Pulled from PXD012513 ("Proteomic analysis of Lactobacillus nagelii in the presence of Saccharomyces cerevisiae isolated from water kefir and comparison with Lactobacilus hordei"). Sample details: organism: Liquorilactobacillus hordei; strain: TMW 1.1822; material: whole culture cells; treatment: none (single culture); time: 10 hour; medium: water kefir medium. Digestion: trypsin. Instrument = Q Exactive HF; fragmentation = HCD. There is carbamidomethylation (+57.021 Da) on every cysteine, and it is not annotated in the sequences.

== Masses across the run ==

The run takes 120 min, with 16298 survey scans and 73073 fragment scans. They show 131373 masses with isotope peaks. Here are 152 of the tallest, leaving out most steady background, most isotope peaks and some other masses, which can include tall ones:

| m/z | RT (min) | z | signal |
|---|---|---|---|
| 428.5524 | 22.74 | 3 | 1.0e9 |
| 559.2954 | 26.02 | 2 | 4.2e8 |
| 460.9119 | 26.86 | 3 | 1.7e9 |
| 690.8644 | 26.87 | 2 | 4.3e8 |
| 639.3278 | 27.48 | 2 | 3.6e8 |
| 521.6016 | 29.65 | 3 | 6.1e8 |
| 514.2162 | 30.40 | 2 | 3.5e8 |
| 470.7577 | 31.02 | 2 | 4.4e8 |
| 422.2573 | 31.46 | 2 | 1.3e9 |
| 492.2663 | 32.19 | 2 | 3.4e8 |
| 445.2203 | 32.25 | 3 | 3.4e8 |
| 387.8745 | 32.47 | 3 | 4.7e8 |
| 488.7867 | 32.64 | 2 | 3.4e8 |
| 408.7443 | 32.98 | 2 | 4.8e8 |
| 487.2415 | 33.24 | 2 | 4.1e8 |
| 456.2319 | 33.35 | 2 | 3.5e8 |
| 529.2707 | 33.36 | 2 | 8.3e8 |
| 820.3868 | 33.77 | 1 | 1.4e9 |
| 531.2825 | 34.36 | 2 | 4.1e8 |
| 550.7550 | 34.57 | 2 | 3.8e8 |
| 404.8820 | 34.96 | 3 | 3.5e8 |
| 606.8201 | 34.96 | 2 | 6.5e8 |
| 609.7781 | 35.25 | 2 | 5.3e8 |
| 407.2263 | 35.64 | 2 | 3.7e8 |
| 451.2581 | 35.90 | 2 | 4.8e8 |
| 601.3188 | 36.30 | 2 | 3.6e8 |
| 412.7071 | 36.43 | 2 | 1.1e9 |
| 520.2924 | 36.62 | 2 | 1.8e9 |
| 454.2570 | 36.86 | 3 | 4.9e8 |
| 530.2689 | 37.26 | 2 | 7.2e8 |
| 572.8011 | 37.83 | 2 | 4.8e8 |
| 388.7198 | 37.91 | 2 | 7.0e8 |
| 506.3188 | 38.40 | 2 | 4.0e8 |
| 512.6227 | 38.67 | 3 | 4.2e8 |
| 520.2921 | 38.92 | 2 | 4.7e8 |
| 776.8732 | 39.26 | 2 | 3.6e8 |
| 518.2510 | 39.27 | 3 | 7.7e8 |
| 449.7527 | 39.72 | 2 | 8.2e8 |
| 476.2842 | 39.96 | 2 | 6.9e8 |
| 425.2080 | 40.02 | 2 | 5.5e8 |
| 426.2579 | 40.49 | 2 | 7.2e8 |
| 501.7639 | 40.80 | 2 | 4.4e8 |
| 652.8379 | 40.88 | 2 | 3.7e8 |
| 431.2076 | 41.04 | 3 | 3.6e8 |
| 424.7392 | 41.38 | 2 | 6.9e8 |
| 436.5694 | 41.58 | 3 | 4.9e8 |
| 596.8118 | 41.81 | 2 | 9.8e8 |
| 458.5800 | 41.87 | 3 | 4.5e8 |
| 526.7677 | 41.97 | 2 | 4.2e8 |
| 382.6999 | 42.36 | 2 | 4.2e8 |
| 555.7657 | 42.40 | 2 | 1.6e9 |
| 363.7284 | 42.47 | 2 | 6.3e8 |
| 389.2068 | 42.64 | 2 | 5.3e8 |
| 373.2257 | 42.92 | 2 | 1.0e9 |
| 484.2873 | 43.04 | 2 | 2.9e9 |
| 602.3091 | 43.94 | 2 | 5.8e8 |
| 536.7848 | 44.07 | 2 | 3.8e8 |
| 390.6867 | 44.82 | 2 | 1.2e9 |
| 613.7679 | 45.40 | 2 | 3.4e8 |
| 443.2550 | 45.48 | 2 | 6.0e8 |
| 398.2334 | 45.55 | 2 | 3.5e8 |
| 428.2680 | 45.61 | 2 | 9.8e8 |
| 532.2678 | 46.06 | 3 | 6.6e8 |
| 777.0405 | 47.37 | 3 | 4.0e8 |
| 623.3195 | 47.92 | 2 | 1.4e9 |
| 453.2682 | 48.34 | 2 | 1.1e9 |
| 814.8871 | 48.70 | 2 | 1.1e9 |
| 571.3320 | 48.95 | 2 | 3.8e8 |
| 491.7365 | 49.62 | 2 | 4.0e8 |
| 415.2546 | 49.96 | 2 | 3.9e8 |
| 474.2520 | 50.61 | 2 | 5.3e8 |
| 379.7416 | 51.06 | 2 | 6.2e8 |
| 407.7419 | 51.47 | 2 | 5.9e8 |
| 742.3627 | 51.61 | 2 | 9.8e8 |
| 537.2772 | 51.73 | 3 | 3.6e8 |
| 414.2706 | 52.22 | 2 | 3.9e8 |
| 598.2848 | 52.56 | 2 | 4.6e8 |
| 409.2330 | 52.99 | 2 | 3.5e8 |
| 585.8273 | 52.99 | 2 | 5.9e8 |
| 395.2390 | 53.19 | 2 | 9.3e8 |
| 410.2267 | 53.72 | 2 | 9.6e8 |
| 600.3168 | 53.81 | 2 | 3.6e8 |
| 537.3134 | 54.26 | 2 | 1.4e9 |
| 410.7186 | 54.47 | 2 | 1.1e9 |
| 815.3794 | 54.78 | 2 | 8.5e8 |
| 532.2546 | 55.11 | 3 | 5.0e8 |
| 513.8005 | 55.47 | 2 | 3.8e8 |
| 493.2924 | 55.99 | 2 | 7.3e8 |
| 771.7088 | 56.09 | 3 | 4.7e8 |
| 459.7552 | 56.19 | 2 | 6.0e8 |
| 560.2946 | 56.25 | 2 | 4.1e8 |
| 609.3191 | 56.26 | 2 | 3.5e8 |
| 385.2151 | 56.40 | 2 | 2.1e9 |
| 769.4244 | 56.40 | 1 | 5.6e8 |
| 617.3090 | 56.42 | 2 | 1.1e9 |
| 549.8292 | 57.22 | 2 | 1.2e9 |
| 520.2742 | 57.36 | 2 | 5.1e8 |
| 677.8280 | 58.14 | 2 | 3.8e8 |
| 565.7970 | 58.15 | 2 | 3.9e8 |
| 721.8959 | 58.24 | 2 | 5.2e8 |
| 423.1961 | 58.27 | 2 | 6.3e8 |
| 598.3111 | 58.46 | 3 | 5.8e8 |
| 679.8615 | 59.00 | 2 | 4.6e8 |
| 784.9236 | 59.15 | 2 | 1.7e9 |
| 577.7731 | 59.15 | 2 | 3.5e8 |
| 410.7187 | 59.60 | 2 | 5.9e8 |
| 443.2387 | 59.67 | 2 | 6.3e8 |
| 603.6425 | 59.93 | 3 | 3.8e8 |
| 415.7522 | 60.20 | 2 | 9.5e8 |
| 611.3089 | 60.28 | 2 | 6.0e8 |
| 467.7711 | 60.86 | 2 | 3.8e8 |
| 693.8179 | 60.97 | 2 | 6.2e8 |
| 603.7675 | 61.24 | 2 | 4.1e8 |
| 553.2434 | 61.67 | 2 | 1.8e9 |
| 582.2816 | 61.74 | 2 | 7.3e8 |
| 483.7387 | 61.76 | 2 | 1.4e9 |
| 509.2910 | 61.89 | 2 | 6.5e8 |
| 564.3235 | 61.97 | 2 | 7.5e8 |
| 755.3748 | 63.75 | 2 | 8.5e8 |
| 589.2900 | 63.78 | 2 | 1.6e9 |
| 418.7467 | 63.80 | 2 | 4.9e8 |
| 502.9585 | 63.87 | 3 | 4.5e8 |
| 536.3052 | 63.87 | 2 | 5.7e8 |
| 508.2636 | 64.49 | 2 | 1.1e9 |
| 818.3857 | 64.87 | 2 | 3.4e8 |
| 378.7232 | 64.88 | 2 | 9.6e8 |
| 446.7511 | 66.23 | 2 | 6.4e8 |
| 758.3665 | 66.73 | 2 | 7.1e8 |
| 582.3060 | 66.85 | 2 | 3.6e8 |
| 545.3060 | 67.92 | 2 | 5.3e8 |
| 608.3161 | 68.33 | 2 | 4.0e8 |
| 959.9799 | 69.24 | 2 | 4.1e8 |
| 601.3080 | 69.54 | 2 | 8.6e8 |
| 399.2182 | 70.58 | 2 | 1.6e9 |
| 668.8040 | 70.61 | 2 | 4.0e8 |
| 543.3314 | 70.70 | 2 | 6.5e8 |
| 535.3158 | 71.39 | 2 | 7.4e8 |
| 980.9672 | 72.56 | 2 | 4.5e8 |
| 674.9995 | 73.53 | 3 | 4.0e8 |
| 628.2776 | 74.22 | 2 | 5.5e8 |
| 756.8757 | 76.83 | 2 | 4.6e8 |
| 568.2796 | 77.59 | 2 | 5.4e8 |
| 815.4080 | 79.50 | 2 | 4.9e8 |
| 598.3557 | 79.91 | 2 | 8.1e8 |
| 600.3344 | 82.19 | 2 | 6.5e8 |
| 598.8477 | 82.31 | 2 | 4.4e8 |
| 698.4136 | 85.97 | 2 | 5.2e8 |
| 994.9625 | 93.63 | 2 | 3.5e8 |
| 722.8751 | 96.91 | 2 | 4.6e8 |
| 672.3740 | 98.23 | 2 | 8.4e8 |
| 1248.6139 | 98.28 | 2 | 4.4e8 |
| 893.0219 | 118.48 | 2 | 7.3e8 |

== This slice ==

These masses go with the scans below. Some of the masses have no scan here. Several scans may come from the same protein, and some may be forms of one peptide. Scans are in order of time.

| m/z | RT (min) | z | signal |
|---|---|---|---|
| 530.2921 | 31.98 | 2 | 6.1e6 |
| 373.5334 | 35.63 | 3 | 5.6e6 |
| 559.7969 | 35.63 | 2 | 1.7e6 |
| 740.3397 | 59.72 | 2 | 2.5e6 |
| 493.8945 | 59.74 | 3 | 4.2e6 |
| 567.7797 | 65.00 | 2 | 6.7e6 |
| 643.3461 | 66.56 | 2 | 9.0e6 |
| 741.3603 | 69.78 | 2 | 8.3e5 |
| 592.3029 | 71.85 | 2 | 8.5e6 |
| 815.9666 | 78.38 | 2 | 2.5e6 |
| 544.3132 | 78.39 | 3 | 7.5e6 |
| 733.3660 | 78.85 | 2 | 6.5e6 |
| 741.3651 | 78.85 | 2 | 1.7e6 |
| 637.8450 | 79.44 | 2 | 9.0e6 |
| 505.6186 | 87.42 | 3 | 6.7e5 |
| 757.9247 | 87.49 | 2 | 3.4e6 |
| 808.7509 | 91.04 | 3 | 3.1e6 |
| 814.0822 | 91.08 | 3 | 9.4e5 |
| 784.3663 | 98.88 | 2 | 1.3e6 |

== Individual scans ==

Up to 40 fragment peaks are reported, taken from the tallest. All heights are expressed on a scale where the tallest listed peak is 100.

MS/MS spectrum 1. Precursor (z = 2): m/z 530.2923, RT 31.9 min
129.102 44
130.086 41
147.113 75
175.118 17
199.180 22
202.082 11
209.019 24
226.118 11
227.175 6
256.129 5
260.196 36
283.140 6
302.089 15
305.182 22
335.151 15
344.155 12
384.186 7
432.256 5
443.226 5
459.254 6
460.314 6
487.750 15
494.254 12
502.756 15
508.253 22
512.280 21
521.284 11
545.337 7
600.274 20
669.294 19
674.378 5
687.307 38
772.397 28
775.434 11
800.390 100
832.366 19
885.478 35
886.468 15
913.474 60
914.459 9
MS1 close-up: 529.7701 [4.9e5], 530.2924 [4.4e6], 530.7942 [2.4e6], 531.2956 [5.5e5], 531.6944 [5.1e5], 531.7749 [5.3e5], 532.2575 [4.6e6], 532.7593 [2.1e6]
Peaks accounted for: 129.10 y1-H2O, 130.09 y1-NH3, 147.11 y1, 199.18 internal-LI-CO, 227.18 internal-LI, 260.20 y2, 335.15 b6-H2O++, 344.16 b6++, 460.31 y4, 521.28 parent-H2O++, 600.27 b5, 669.29 b6-H2O, 687.31 b6, 772.40 a7, 800.39 b7, 885.48 y8-H2O, 913.47 b8
Likeliest peptide: RGEQESLIK [0.99]
Protein: Cyclic-di-AMP phosphodiesterase (BSQ49_00060, A0A3Q8CJC5, Liquorilactobacillus hordei)

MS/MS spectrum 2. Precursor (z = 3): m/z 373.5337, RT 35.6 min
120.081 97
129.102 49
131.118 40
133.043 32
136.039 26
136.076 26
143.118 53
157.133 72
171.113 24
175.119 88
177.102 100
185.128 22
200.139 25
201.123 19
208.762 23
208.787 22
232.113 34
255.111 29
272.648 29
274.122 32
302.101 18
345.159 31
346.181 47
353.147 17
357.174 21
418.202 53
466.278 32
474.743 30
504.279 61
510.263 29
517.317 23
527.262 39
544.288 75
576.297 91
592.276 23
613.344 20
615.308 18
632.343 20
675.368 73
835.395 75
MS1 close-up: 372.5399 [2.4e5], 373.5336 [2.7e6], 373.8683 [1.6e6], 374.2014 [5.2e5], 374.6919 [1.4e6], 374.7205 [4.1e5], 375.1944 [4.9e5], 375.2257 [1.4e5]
Peaks accounted for: 129.10 y1-H2O, 133.04 imm. C(cam), 143.12 a2, 171.11 b2, 345.16 internal-ALC, 418.20 y7++, 474.74 y8++, 510.26 y9++, 576.30 y5, 675.37 y6, 835.40 y7
Likeliest peptide: VALCVGEKDK [0.99]
Protein: Cyclic-di-AMP phosphodiesterase (BSQ49_00060, A0A3Q8CJC5, Liquorilactobacillus hordei)

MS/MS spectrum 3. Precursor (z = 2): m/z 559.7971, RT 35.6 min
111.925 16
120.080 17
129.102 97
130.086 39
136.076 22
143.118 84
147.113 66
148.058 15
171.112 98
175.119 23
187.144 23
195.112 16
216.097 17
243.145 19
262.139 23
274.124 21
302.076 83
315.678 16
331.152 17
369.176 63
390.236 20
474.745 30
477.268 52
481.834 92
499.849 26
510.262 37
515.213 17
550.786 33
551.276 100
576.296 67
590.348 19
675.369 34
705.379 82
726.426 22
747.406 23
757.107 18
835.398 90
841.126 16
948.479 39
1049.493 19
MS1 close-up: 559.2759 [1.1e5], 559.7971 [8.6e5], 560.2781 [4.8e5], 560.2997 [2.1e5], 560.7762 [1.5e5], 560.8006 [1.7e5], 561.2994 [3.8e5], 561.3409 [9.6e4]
Same neutral mass as scan 2, at another charge and at about the same time. The peaks in common include scan 2's b2, y5, y6, y7, y8++ and y9++.
Peaks accounted for: 129.10 y1-H2O, 130.09 y1-NH3, 143.12 a2, 147.11 y1, 171.11 b2, 262.14 y2, 274.12 internal-LC, 390.24 y3, 474.75 y8++, 510.26 y9++, 550.79 parent-H2O++, 551.28 parent-NH3++, 576.30 y5, 675.37 y6, 835.40 y7, 948.48 y8
Likeliest peptide: VALCVGEKDK [0.99]
Protein: Cyclic-di-AMP phosphodiesterase (BSQ49_00060, A0A3Q8CJC5, Liquorilactobacillus hordei)

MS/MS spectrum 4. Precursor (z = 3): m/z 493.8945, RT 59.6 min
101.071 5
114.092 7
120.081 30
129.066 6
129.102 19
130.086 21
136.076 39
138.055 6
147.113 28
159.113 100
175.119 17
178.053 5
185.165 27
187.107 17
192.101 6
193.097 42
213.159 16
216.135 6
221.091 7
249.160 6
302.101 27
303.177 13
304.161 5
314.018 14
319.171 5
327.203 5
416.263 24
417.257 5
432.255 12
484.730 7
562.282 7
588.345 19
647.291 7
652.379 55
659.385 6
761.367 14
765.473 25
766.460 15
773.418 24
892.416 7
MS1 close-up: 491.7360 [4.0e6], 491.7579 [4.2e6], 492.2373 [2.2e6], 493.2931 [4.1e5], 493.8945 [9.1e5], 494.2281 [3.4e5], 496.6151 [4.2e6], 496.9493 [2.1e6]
Peaks accounted for: 101.07 imm. Q, 120.08 imm. F, 129.10 y1-H2O, 130.09 y1-NH3, 147.11 y1, 159.11 a2, 187.11 b2, 216.14 a3, 562.28 y4, 647.29 y12++, 761.37 y6, 892.42 y7
Likeliest peptide: SVGADSAMAQHFMK [0.90]
Protein: Cyclic-di-AMP phosphodiesterase (BSQ49_00060, A0A3Q8CJC5, Liquorilactobacillus hordei)

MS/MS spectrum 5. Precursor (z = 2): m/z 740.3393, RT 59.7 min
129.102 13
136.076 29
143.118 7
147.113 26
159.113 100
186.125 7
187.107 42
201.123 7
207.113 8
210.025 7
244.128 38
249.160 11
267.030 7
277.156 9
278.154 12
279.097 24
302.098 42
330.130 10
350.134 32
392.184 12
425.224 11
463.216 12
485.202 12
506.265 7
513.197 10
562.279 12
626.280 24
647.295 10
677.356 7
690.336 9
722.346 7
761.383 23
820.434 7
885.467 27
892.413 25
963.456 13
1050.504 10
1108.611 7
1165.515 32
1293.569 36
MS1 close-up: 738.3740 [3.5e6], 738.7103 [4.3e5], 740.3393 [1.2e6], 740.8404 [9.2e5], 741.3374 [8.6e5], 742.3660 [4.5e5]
Same neutral mass as scan 4, in a different charge state and at about the same time. The peaks in common include that scan's b2, y1, y4, y6, y7 and y12++.
Peaks accounted for: 129.10 y1-H2O, 147.11 y1, 159.11 a2, 187.11 b2, 244.13 b3, 278.15 y2, 425.22 y3, 562.28 y4, 647.30 y12++, 690.34 y5, 761.38 y6, 892.41 y7, 963.46 y8, 1050.50 y9, 1165.52 y10, 1293.57 y12
Likeliest peptide: SVGADSAMAQHFMK [0.99]
Protein: Cyclic-di-AMP phosphodiesterase (BSQ49_00060, A0A3Q8CJC5, Liquorilactobacillus hordei)

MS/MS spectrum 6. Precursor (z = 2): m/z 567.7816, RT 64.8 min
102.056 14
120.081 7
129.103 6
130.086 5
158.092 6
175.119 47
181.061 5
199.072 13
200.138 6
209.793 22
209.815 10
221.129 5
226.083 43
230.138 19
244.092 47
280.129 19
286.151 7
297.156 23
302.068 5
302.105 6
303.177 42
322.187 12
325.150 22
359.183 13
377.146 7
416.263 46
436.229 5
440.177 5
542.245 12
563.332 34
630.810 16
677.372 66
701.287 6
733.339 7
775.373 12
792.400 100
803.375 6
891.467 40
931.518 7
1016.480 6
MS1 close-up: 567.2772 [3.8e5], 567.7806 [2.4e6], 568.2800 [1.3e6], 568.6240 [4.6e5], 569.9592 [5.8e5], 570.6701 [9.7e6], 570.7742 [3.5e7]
Peaks accounted for: 102.06 a1, 120.08 imm. F, 158.09 y1-NH3, 175.12 y1, 226.08 b2-H2O, 244.09 b2, 286.15 y2-NH3, 303.18 y2, 325.15 b3-H2O, 377.15 internal-DNF, 416.26 y3, 440.18 b4-H2O, 563.33 y4, 677.37 y5, 701.29 b6-H2O, 775.37 y6-NH3, 792.40 y6, 891.47 y7
Likeliest peptide: ENVDNFLQR [0.99]
Protein: Cyclic-di-AMP phosphodiesterase (BSQ49_00060, A0A3Q8CJC5, Liquorilactobacillus hordei)

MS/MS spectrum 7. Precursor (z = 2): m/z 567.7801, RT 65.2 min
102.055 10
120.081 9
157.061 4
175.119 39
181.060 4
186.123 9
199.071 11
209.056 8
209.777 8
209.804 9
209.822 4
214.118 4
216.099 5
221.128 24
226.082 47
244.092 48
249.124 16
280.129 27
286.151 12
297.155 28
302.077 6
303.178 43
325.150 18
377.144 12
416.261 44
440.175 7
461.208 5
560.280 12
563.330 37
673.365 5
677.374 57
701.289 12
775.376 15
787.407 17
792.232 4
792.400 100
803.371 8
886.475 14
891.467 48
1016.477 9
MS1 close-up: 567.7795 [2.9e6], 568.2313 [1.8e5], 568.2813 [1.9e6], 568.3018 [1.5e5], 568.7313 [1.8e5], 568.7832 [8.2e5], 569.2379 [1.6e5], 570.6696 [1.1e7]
Same precursor as scan 6 and at about the same time. Recurring here: scan 6's b2, y1, y2, y3, y4, y5, y6 and y7.
Peaks accounted for: 102.06 a1, 120.08 imm. F, 175.12 y1, 186.12 internal-NV-CO, 214.12 internal-NV, 216.10 a2, 226.08 b2-H2O, 244.09 b2, 286.15 y2-NH3, 303.18 y2, 325.15 b3-H2O, 377.14 internal-DNF, 416.26 y3, 440.18 b4-H2O, 563.33 y4, 677.37 y5, 701.29 b6-H2O, 775.38 y6-NH3, 792.40 y6, 891.47 y7
Likeliest peptide: ENVDNFLQR [0.99]
Protein: Cyclic-di-AMP phosphodiesterase (BSQ49_00060, A0A3Q8CJC5, Liquorilactobacillus hordei)

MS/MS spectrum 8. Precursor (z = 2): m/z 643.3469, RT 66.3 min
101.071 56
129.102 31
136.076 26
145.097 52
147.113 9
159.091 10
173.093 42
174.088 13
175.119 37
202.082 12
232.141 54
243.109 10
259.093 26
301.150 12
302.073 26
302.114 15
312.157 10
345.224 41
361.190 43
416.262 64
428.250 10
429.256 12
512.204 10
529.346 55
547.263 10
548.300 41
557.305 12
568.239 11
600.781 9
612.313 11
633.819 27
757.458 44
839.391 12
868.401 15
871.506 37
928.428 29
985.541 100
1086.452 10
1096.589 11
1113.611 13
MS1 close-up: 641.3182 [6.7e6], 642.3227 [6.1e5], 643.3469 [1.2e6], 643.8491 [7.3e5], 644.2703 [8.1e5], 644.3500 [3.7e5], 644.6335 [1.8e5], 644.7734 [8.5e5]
Peaks accounted for: 101.07 imm. Q, 145.10 a2, 173.09 b2, 175.12 y1, 232.14 y2, 243.11 internal-QN, 301.15 b3, 345.22 y3, 416.26 y4, 529.35 y5, 548.30 y10-H2O++, 557.31 y10++, 757.46 y7, 871.51 y8, 985.54 y9, 1113.61 y10
Likeliest peptide: TAQNNLDLALGR [0.99]
Protein: Cyclic-di-AMP phosphodiesterase (BSQ49_00060, A0A3Q8CJC5, Liquorilactobacillus hordei)

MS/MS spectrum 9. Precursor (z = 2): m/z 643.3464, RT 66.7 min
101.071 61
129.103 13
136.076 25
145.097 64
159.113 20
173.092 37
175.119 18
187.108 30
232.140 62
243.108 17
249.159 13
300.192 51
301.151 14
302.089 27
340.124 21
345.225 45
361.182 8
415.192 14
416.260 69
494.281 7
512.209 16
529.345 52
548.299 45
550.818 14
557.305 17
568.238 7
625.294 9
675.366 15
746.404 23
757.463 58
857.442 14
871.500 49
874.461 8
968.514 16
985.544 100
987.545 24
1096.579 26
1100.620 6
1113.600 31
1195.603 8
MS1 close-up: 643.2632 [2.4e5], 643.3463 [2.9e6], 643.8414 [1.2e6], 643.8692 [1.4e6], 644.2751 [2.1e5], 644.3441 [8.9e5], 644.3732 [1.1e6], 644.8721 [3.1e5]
Same precursor as scan 8 and at about the same time. The peaks in common include scan 8's y3, y4, y5, y7, y8, y9, y10 and y10++.
Peaks accounted for: 101.07 imm. Q, 145.10 a2, 173.09 b2, 175.12 y1, 232.14 y2, 243.11 internal-QN, 301.15 b3, 345.23 y3, 415.19 b4, 416.26 y4, 512.21 b5-NH3, 529.35 y5, 548.30 y10-H2O++, 557.31 y10++, 625.29 b6-NH3, 757.46 y7, 871.50 y8, 968.51 y9-NH3, 985.54 y9, 1096.58 y10-NH3, 1113.60 y10
Likeliest peptide: TAQNNLDLALGR [0.99]
Protein: Cyclic-di-AMP phosphodiesterase (BSQ49_00060, A0A3Q8CJC5, Liquorilactobacillus hordei)
Another precursor seems to contribute: SVLLQALDDKGK (2+, m/z 643.87): 187.11 b2, 300.19 b3, 675.37 y6, 746.40 y7, 874.46 y8, 987.55 y9

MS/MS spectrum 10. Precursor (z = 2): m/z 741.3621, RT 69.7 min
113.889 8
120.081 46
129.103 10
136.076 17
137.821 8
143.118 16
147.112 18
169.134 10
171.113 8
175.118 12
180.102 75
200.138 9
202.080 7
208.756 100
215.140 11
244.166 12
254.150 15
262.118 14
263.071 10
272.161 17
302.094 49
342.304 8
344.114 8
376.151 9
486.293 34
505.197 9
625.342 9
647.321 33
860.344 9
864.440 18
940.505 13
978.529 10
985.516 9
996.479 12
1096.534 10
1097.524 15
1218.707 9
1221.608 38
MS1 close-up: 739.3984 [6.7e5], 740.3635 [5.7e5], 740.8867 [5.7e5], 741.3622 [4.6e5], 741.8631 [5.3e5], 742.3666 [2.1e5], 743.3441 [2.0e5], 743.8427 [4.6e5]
Peaks accounted for: 129.10 y1-H2O, 136.08 imm. Y, 147.11 y1, 376.15 b3, 486.29 y4, 505.20 b4, 864.44 y7, 1221.61 y10
Likeliest peptide: LM(+15.99)DELSQYPEIK [0.99]
Protein: Cyclic-di-AMP phosphodiesterase (BSQ49_00060, A0A3Q8CJC5, Liquorilactobacillus hordei)

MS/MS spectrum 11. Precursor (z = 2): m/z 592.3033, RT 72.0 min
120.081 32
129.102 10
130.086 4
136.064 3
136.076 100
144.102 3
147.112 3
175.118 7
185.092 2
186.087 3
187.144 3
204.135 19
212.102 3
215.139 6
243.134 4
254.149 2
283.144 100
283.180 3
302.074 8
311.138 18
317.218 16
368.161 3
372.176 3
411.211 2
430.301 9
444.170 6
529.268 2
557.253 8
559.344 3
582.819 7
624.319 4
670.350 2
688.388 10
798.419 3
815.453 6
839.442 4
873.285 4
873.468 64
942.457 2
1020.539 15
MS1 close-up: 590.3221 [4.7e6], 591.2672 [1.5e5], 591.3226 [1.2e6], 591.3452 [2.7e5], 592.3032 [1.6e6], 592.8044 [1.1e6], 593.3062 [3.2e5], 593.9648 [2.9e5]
Peaks accounted for: 120.08 imm. F, 129.10 y1-H2O, 130.09 y1-NH3, 136.08 imm. Y, 147.11 y1, 186.09 internal-GQ, 204.14 y2, 215.14 internal-EI-CO, 243.13 internal-EI, 283.14 a2, 311.14 b2, 317.22 y3, 368.16 b3, 372.18 internal-EEI, 430.30 y4, 444.17 internal-GQEE, 559.34 y5, 688.39 y6, 873.47 y8, 1020.54 y9
Likeliest peptide: YFGQEEILGK [0.99]
Protein: Cyclic-di-AMP phosphodiesterase (BSQ49_00060, A0A3Q8CJC5, Liquorilactobacillus hordei)

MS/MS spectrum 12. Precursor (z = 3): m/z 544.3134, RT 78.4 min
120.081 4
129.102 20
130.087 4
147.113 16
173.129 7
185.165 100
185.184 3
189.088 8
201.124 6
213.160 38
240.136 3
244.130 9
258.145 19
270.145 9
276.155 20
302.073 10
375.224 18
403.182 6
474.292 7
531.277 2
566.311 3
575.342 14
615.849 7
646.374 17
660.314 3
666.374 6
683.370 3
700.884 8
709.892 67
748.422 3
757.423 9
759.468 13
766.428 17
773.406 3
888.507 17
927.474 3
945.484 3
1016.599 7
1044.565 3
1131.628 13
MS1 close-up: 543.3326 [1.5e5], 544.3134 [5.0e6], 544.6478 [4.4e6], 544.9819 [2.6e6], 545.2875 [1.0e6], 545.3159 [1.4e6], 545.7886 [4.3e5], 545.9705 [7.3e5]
Peaks accounted for: 129.10 y1-H2O, 130.09 y1-NH3, 147.11 y1, 173.13 internal-LS-CO, 185.17 a2, 189.09 internal-ST, 201.12 internal-LS, 213.16 b2, 244.13 internal-DK, 258.15 y2-H2O, 276.16 y2, 375.22 y3, 403.18 internal-STVD, 474.29 y4, 566.31 y10++, 575.34 y5, 615.85 y11++, 646.37 y6, 666.37 y12++, 700.88 y13-H2O++, 709.89 y13++, 757.42 y14-H2O++, 759.47 y7, 766.43 y14++, 888.51 y8, 1016.60 y9, 1131.63 y10
Likeliest peptide: VLSTVDKELATVVEK [0.99]
Protein: Cyclic-di-AMP phosphodiesterase (BSQ49_00060, A0A3Q8CJC5, Liquorilactobacillus hordei)

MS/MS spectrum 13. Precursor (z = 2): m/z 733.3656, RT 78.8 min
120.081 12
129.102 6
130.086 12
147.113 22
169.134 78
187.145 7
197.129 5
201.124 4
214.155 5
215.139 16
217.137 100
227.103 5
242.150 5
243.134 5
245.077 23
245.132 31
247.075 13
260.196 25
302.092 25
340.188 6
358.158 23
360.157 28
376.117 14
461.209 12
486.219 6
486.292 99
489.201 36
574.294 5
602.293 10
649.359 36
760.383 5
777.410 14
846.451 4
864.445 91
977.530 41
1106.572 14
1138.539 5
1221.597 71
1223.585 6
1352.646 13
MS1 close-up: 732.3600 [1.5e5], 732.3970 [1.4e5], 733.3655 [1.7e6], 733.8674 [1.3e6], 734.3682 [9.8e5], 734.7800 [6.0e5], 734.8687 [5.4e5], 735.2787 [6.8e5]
Relative to scan 10, the neutral mass is about 15.99 Da lighter. Shared peaks include that scan's y1, y4, y7 and y10. Moved by the same mass: that scan's b3 to 360.16, b4 to 489.20.
Peaks accounted for: 129.10 y1-H2O, 130.09 y1-NH3, 147.11 y1, 201.12 internal-LS, 215.14 internal-EL-CO, 217.14 a2, 227.10 internal-PE, 243.13 internal-EL, 245.08 internal-DE, 245.13 b2, 247.08 internal-MD, 260.20 y2, 340.19 internal-PEI, 358.16 internal-DEL, 360.16 b3, 376.12 internal-MDE, 461.21 a4, 486.29 y4, 489.20 b4, 649.36 y5, 760.38 y6-NH3, 777.41 y6, 864.45 y7, 977.53 y8, 1106.57 y9, 1221.60 y10, 1352.65 y11
Likeliest peptide: LMDELSQYPEIK [0.99]
Protein: Cyclic-di-AMP phosphodiesterase (BSQ49_00060, A0A3Q8CJC5, Liquorilactobacillus hordei)

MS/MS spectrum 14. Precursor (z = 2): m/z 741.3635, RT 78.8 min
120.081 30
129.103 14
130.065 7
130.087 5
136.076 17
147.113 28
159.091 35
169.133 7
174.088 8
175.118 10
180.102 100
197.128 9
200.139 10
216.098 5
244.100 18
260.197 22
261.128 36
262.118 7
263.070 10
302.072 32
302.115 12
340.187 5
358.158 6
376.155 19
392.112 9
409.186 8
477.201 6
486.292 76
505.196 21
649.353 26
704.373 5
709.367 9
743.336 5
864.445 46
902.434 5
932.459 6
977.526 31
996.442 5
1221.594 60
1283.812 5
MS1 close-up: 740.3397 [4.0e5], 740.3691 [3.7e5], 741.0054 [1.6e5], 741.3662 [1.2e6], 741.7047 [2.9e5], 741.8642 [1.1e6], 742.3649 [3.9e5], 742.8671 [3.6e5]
The same precursor as scan 10, but 9 min later. The peaks in common include scan 10's b3, b4, y1, y4, y7 and y10.
Peaks accounted for: 129.10 y1-H2O, 130.09 y1-NH3, 136.08 imm. Y, 147.11 y1, 197.13 b2-CH4SO, 216.10 internal-SQ, 260.20 y2, 261.13 b2, 263.07 internal-M(+15.99)D, 340.19 internal-PEI, 358.16 internal-DEL, 376.16 b3, 392.11 internal-M(+15.99)DE, 477.20 a4, 486.29 y4, 505.20 b4, 649.35 y5, 709.37 parent-CH4SO++, 864.45 y7, 977.53 y8, 996.44 b8, 1221.59 y10
Likeliest peptide: LM(+15.99)DELSQYPEIK [0.99]
Protein: Cyclic-di-AMP phosphodiesterase (BSQ49_00060, A0A3Q8CJC5, Liquorilactobacillus hordei)

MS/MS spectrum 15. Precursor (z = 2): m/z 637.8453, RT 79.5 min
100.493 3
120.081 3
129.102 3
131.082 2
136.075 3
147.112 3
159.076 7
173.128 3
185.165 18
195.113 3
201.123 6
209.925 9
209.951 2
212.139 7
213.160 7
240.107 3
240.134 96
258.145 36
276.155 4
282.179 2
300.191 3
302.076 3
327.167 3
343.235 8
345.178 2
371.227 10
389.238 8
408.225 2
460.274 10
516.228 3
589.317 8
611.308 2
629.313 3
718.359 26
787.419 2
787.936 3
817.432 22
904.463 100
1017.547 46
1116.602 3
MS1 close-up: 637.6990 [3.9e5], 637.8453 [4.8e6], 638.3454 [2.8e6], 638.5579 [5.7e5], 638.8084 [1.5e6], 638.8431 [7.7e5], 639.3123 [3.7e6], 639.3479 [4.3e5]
Peaks accounted for: 129.10 y1-H2O, 131.08 a2, 147.11 y1, 159.08 b2, 173.13 internal-TV-CO, 185.17 internal-VI-CO, 201.12 internal-TV, 213.16 internal-VI, 240.13 b3-H2O, 258.15 b3, 276.16 y2, 282.18 internal-VIS-H2O, 300.19 internal-VIS, 343.24 a4, 371.23 b4, 389.24 y3, 460.27 y4, 589.32 y5, 718.36 y6, 817.43 y7, 904.46 y8, 1017.55 y9, 1116.60 y10
Likeliest peptide: GTVISVEEALEK [0.99]
Protein: Cyclic-di-AMP phosphodiesterase (BSQ49_00060, A0A3Q8CJC5, Liquorilactobacillus hordei)

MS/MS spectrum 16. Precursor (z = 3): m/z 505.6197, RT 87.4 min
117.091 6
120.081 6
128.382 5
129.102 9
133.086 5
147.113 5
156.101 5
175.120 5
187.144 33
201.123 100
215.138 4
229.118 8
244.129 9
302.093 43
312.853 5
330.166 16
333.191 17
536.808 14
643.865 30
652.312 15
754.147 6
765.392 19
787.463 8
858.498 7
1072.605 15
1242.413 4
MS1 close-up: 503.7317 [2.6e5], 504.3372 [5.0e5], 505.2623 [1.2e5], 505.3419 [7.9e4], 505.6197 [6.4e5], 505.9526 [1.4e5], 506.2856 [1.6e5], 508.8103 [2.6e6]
Peaks accounted for: 175.12 y1, 187.14 internal-IT-CO, 201.12 a2, 215.14 internal-IT, 229.12 b2, 330.17 b3, 536.81 y9++, 643.87 y11++, 787.46 y6, 858.50 y7, 1072.61 y9
Likeliest peptide: DITIDVAKEELLR [0.99]
Protein: Cyclic-di-AMP phosphodiesterase (BSQ49_00060, A0A3Q8CJC5, Liquorilactobacillus hordei)

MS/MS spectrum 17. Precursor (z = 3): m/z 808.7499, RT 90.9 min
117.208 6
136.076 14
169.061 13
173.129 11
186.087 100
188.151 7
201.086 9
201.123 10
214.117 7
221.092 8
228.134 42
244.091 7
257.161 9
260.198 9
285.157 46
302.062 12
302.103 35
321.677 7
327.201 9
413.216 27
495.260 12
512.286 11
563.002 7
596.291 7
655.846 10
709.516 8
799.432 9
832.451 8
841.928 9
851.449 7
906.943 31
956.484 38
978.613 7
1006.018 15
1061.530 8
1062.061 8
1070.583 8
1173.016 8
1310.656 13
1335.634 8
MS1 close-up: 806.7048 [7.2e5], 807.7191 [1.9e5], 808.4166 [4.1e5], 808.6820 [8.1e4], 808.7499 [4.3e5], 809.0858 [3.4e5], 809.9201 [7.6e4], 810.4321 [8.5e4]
Peaks accounted for: 169.06 b2-NH3, 173.13 internal-LS-CO, 186.09 b2, 201.12 internal-LS, 214.12 internal-NV, 228.13 internal-VQ, 257.16 a3, 260.20 y2, 285.16 b3, 327.20 internal-VQV, 413.22 b4, 495.26 b5-NH3, 512.29 b5, 655.85 y14++, 832.45 y8, 906.94 y18++, 956.48 y19++, 1006.02 y20++, 1061.53 y21-NH3++, 1310.66 y14
Likeliest peptide: ANVQVVMEELGGGGHLSNAATQLK via the M+1 peak [0.90]
Protein: Cyclic-di-AMP phosphodiesterase (BSQ49_00060, A0A3Q8CJC5, Liquorilactobacillus hordei)

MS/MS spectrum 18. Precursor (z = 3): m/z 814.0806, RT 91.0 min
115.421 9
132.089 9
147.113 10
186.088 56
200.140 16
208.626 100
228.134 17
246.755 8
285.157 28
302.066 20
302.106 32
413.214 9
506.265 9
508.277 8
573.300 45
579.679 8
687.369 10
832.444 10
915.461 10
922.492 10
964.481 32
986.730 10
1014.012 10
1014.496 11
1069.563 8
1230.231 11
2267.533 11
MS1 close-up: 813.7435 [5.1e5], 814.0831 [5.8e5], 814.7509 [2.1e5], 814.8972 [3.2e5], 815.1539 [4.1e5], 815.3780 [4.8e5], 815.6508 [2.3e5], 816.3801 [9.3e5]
Peaks accounted for: 147.11 y1, 186.09 b2, 228.13 internal-LGG, 285.16 b3, 413.21 b4, 832.44 y8, 964.48 y19++, 1014.01 y20++
Likeliest peptide: ANVQVVM(+15.99)EELGGGGHLSNAATQLK via the M+1 peak [0.90]
Protein: Cyclic-di-AMP phosphodiesterase (BSQ49_00060, A0A3Q8CJC5, Liquorilactobacillus hordei)

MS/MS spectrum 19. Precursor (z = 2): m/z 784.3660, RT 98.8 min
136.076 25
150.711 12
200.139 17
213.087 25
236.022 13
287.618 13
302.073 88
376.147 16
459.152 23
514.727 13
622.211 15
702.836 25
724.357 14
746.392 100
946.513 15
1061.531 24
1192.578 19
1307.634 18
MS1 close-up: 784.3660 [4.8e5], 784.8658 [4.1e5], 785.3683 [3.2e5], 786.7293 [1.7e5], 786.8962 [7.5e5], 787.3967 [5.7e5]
Peaks accounted for: 136.08 imm. Y, 213.09 internal-PD, 376.15 b3, 459.15 internal-PDMD, 622.21 b5, 702.84 y13++, 746.39 y7, 946.51 y9, 1061.53 y10, 1192.58 y11, 1307.63 y12
Likeliest peptide: YPDMDSIGACLGLR [0.90]
Protein: Cyclic-di-AMP phosphodiesterase (BSQ49_00060, A0A3Q8CJC5, Liquorilactobacillus hordei)

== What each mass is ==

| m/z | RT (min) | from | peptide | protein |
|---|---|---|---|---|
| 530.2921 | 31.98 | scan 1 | RGEQESLIK | Cyclic-di-AMP phosphodiesterase (A0A3Q8CJC5) |
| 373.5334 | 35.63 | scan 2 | VALCVGEKDK | Cyclic-di-AMP phosphodiesterase (A0A3Q8CJC5) |
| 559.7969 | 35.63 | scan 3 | VALCVGEKDK | Cyclic-di-AMP phosphodiesterase (A0A3Q8CJC5) |
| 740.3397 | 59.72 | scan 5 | SVGADSAMAQHFMK | Cyclic-di-AMP phosphodiesterase (A0A3Q8CJC5) |
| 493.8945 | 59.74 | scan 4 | SVGADSAMAQHFMK | Cyclic-di-AMP phosphodiesterase (A0A3Q8CJC5) |
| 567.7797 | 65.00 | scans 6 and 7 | ENVDNFLQR | Cyclic-di-AMP phosphodiesterase (A0A3Q8CJC5) |
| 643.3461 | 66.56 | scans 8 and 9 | TAQNNLDLALGR | Cyclic-di-AMP phosphodiesterase (A0A3Q8CJC5) |
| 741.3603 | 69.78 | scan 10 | LM(+15.99)DELSQYPEIK | Cyclic-di-AMP phosphodiesterase (A0A3Q8CJC5) |
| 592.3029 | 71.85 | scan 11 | YFGQEEILGK | Cyclic-di-AMP phosphodiesterase (A0A3Q8CJC5) |
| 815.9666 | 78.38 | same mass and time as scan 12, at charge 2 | VLSTVDKELATVVEK | Cyclic-di-AMP phosphodiesterase (A0A3Q8CJC5) |
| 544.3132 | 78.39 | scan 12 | VLSTVDKELATVVEK | Cyclic-di-AMP phosphodiesterase (A0A3Q8CJC5) |
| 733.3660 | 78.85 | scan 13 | LMDELSQYPEIK | Cyclic-di-AMP phosphodiesterase (A0A3Q8CJC5) |
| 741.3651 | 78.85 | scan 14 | LM(+15.99)DELSQYPEIK | Cyclic-di-AMP phosphodiesterase (A0A3Q8CJC5) |
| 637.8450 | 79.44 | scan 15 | GTVISVEEALEK | Cyclic-di-AMP phosphodiesterase (A0A3Q8CJC5) |
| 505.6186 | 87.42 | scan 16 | DITIDVAKEELLR | Cyclic-di-AMP phosphodiesterase (A0A3Q8CJC5) |
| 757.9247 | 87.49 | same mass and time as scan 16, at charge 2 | DITIDVAKEELLR | Cyclic-di-AMP phosphodiesterase (A0A3Q8CJC5) |
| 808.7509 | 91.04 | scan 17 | ANVQVVMEELGGGGHLSNAATQLK via the M+1 peak | Cyclic-di-AMP phosphodiesterase (A0A3Q8CJC5) |
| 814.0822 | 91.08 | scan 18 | ANVQVVM(+15.99)EELGGGGHLSNAATQLK via the M+1 peak | Cyclic-di-AMP phosphodiesterase (A0A3Q8CJC5) |
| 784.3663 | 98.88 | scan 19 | YPDMDSIGACLGLR | Cyclic-di-AMP phosphodiesterase (A0A3Q8CJC5) |

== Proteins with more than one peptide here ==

- Scans 1, 2, 3, 4, 5, 6, 7, 8, 9, 10, 11, 12, 13, 14, 15, 16, 17, 18 and 19: 12 peptides of Cyclic-di-AMP phosphodiesterase (BSQ49_00060, A0A3Q8CJC5, Liquorilactobacillus hordei). These scans cover residues 85-93, 117-141, 294-305, 361-374, 400-423, 536-558, 572-581 and 625-661 of its 667 residues.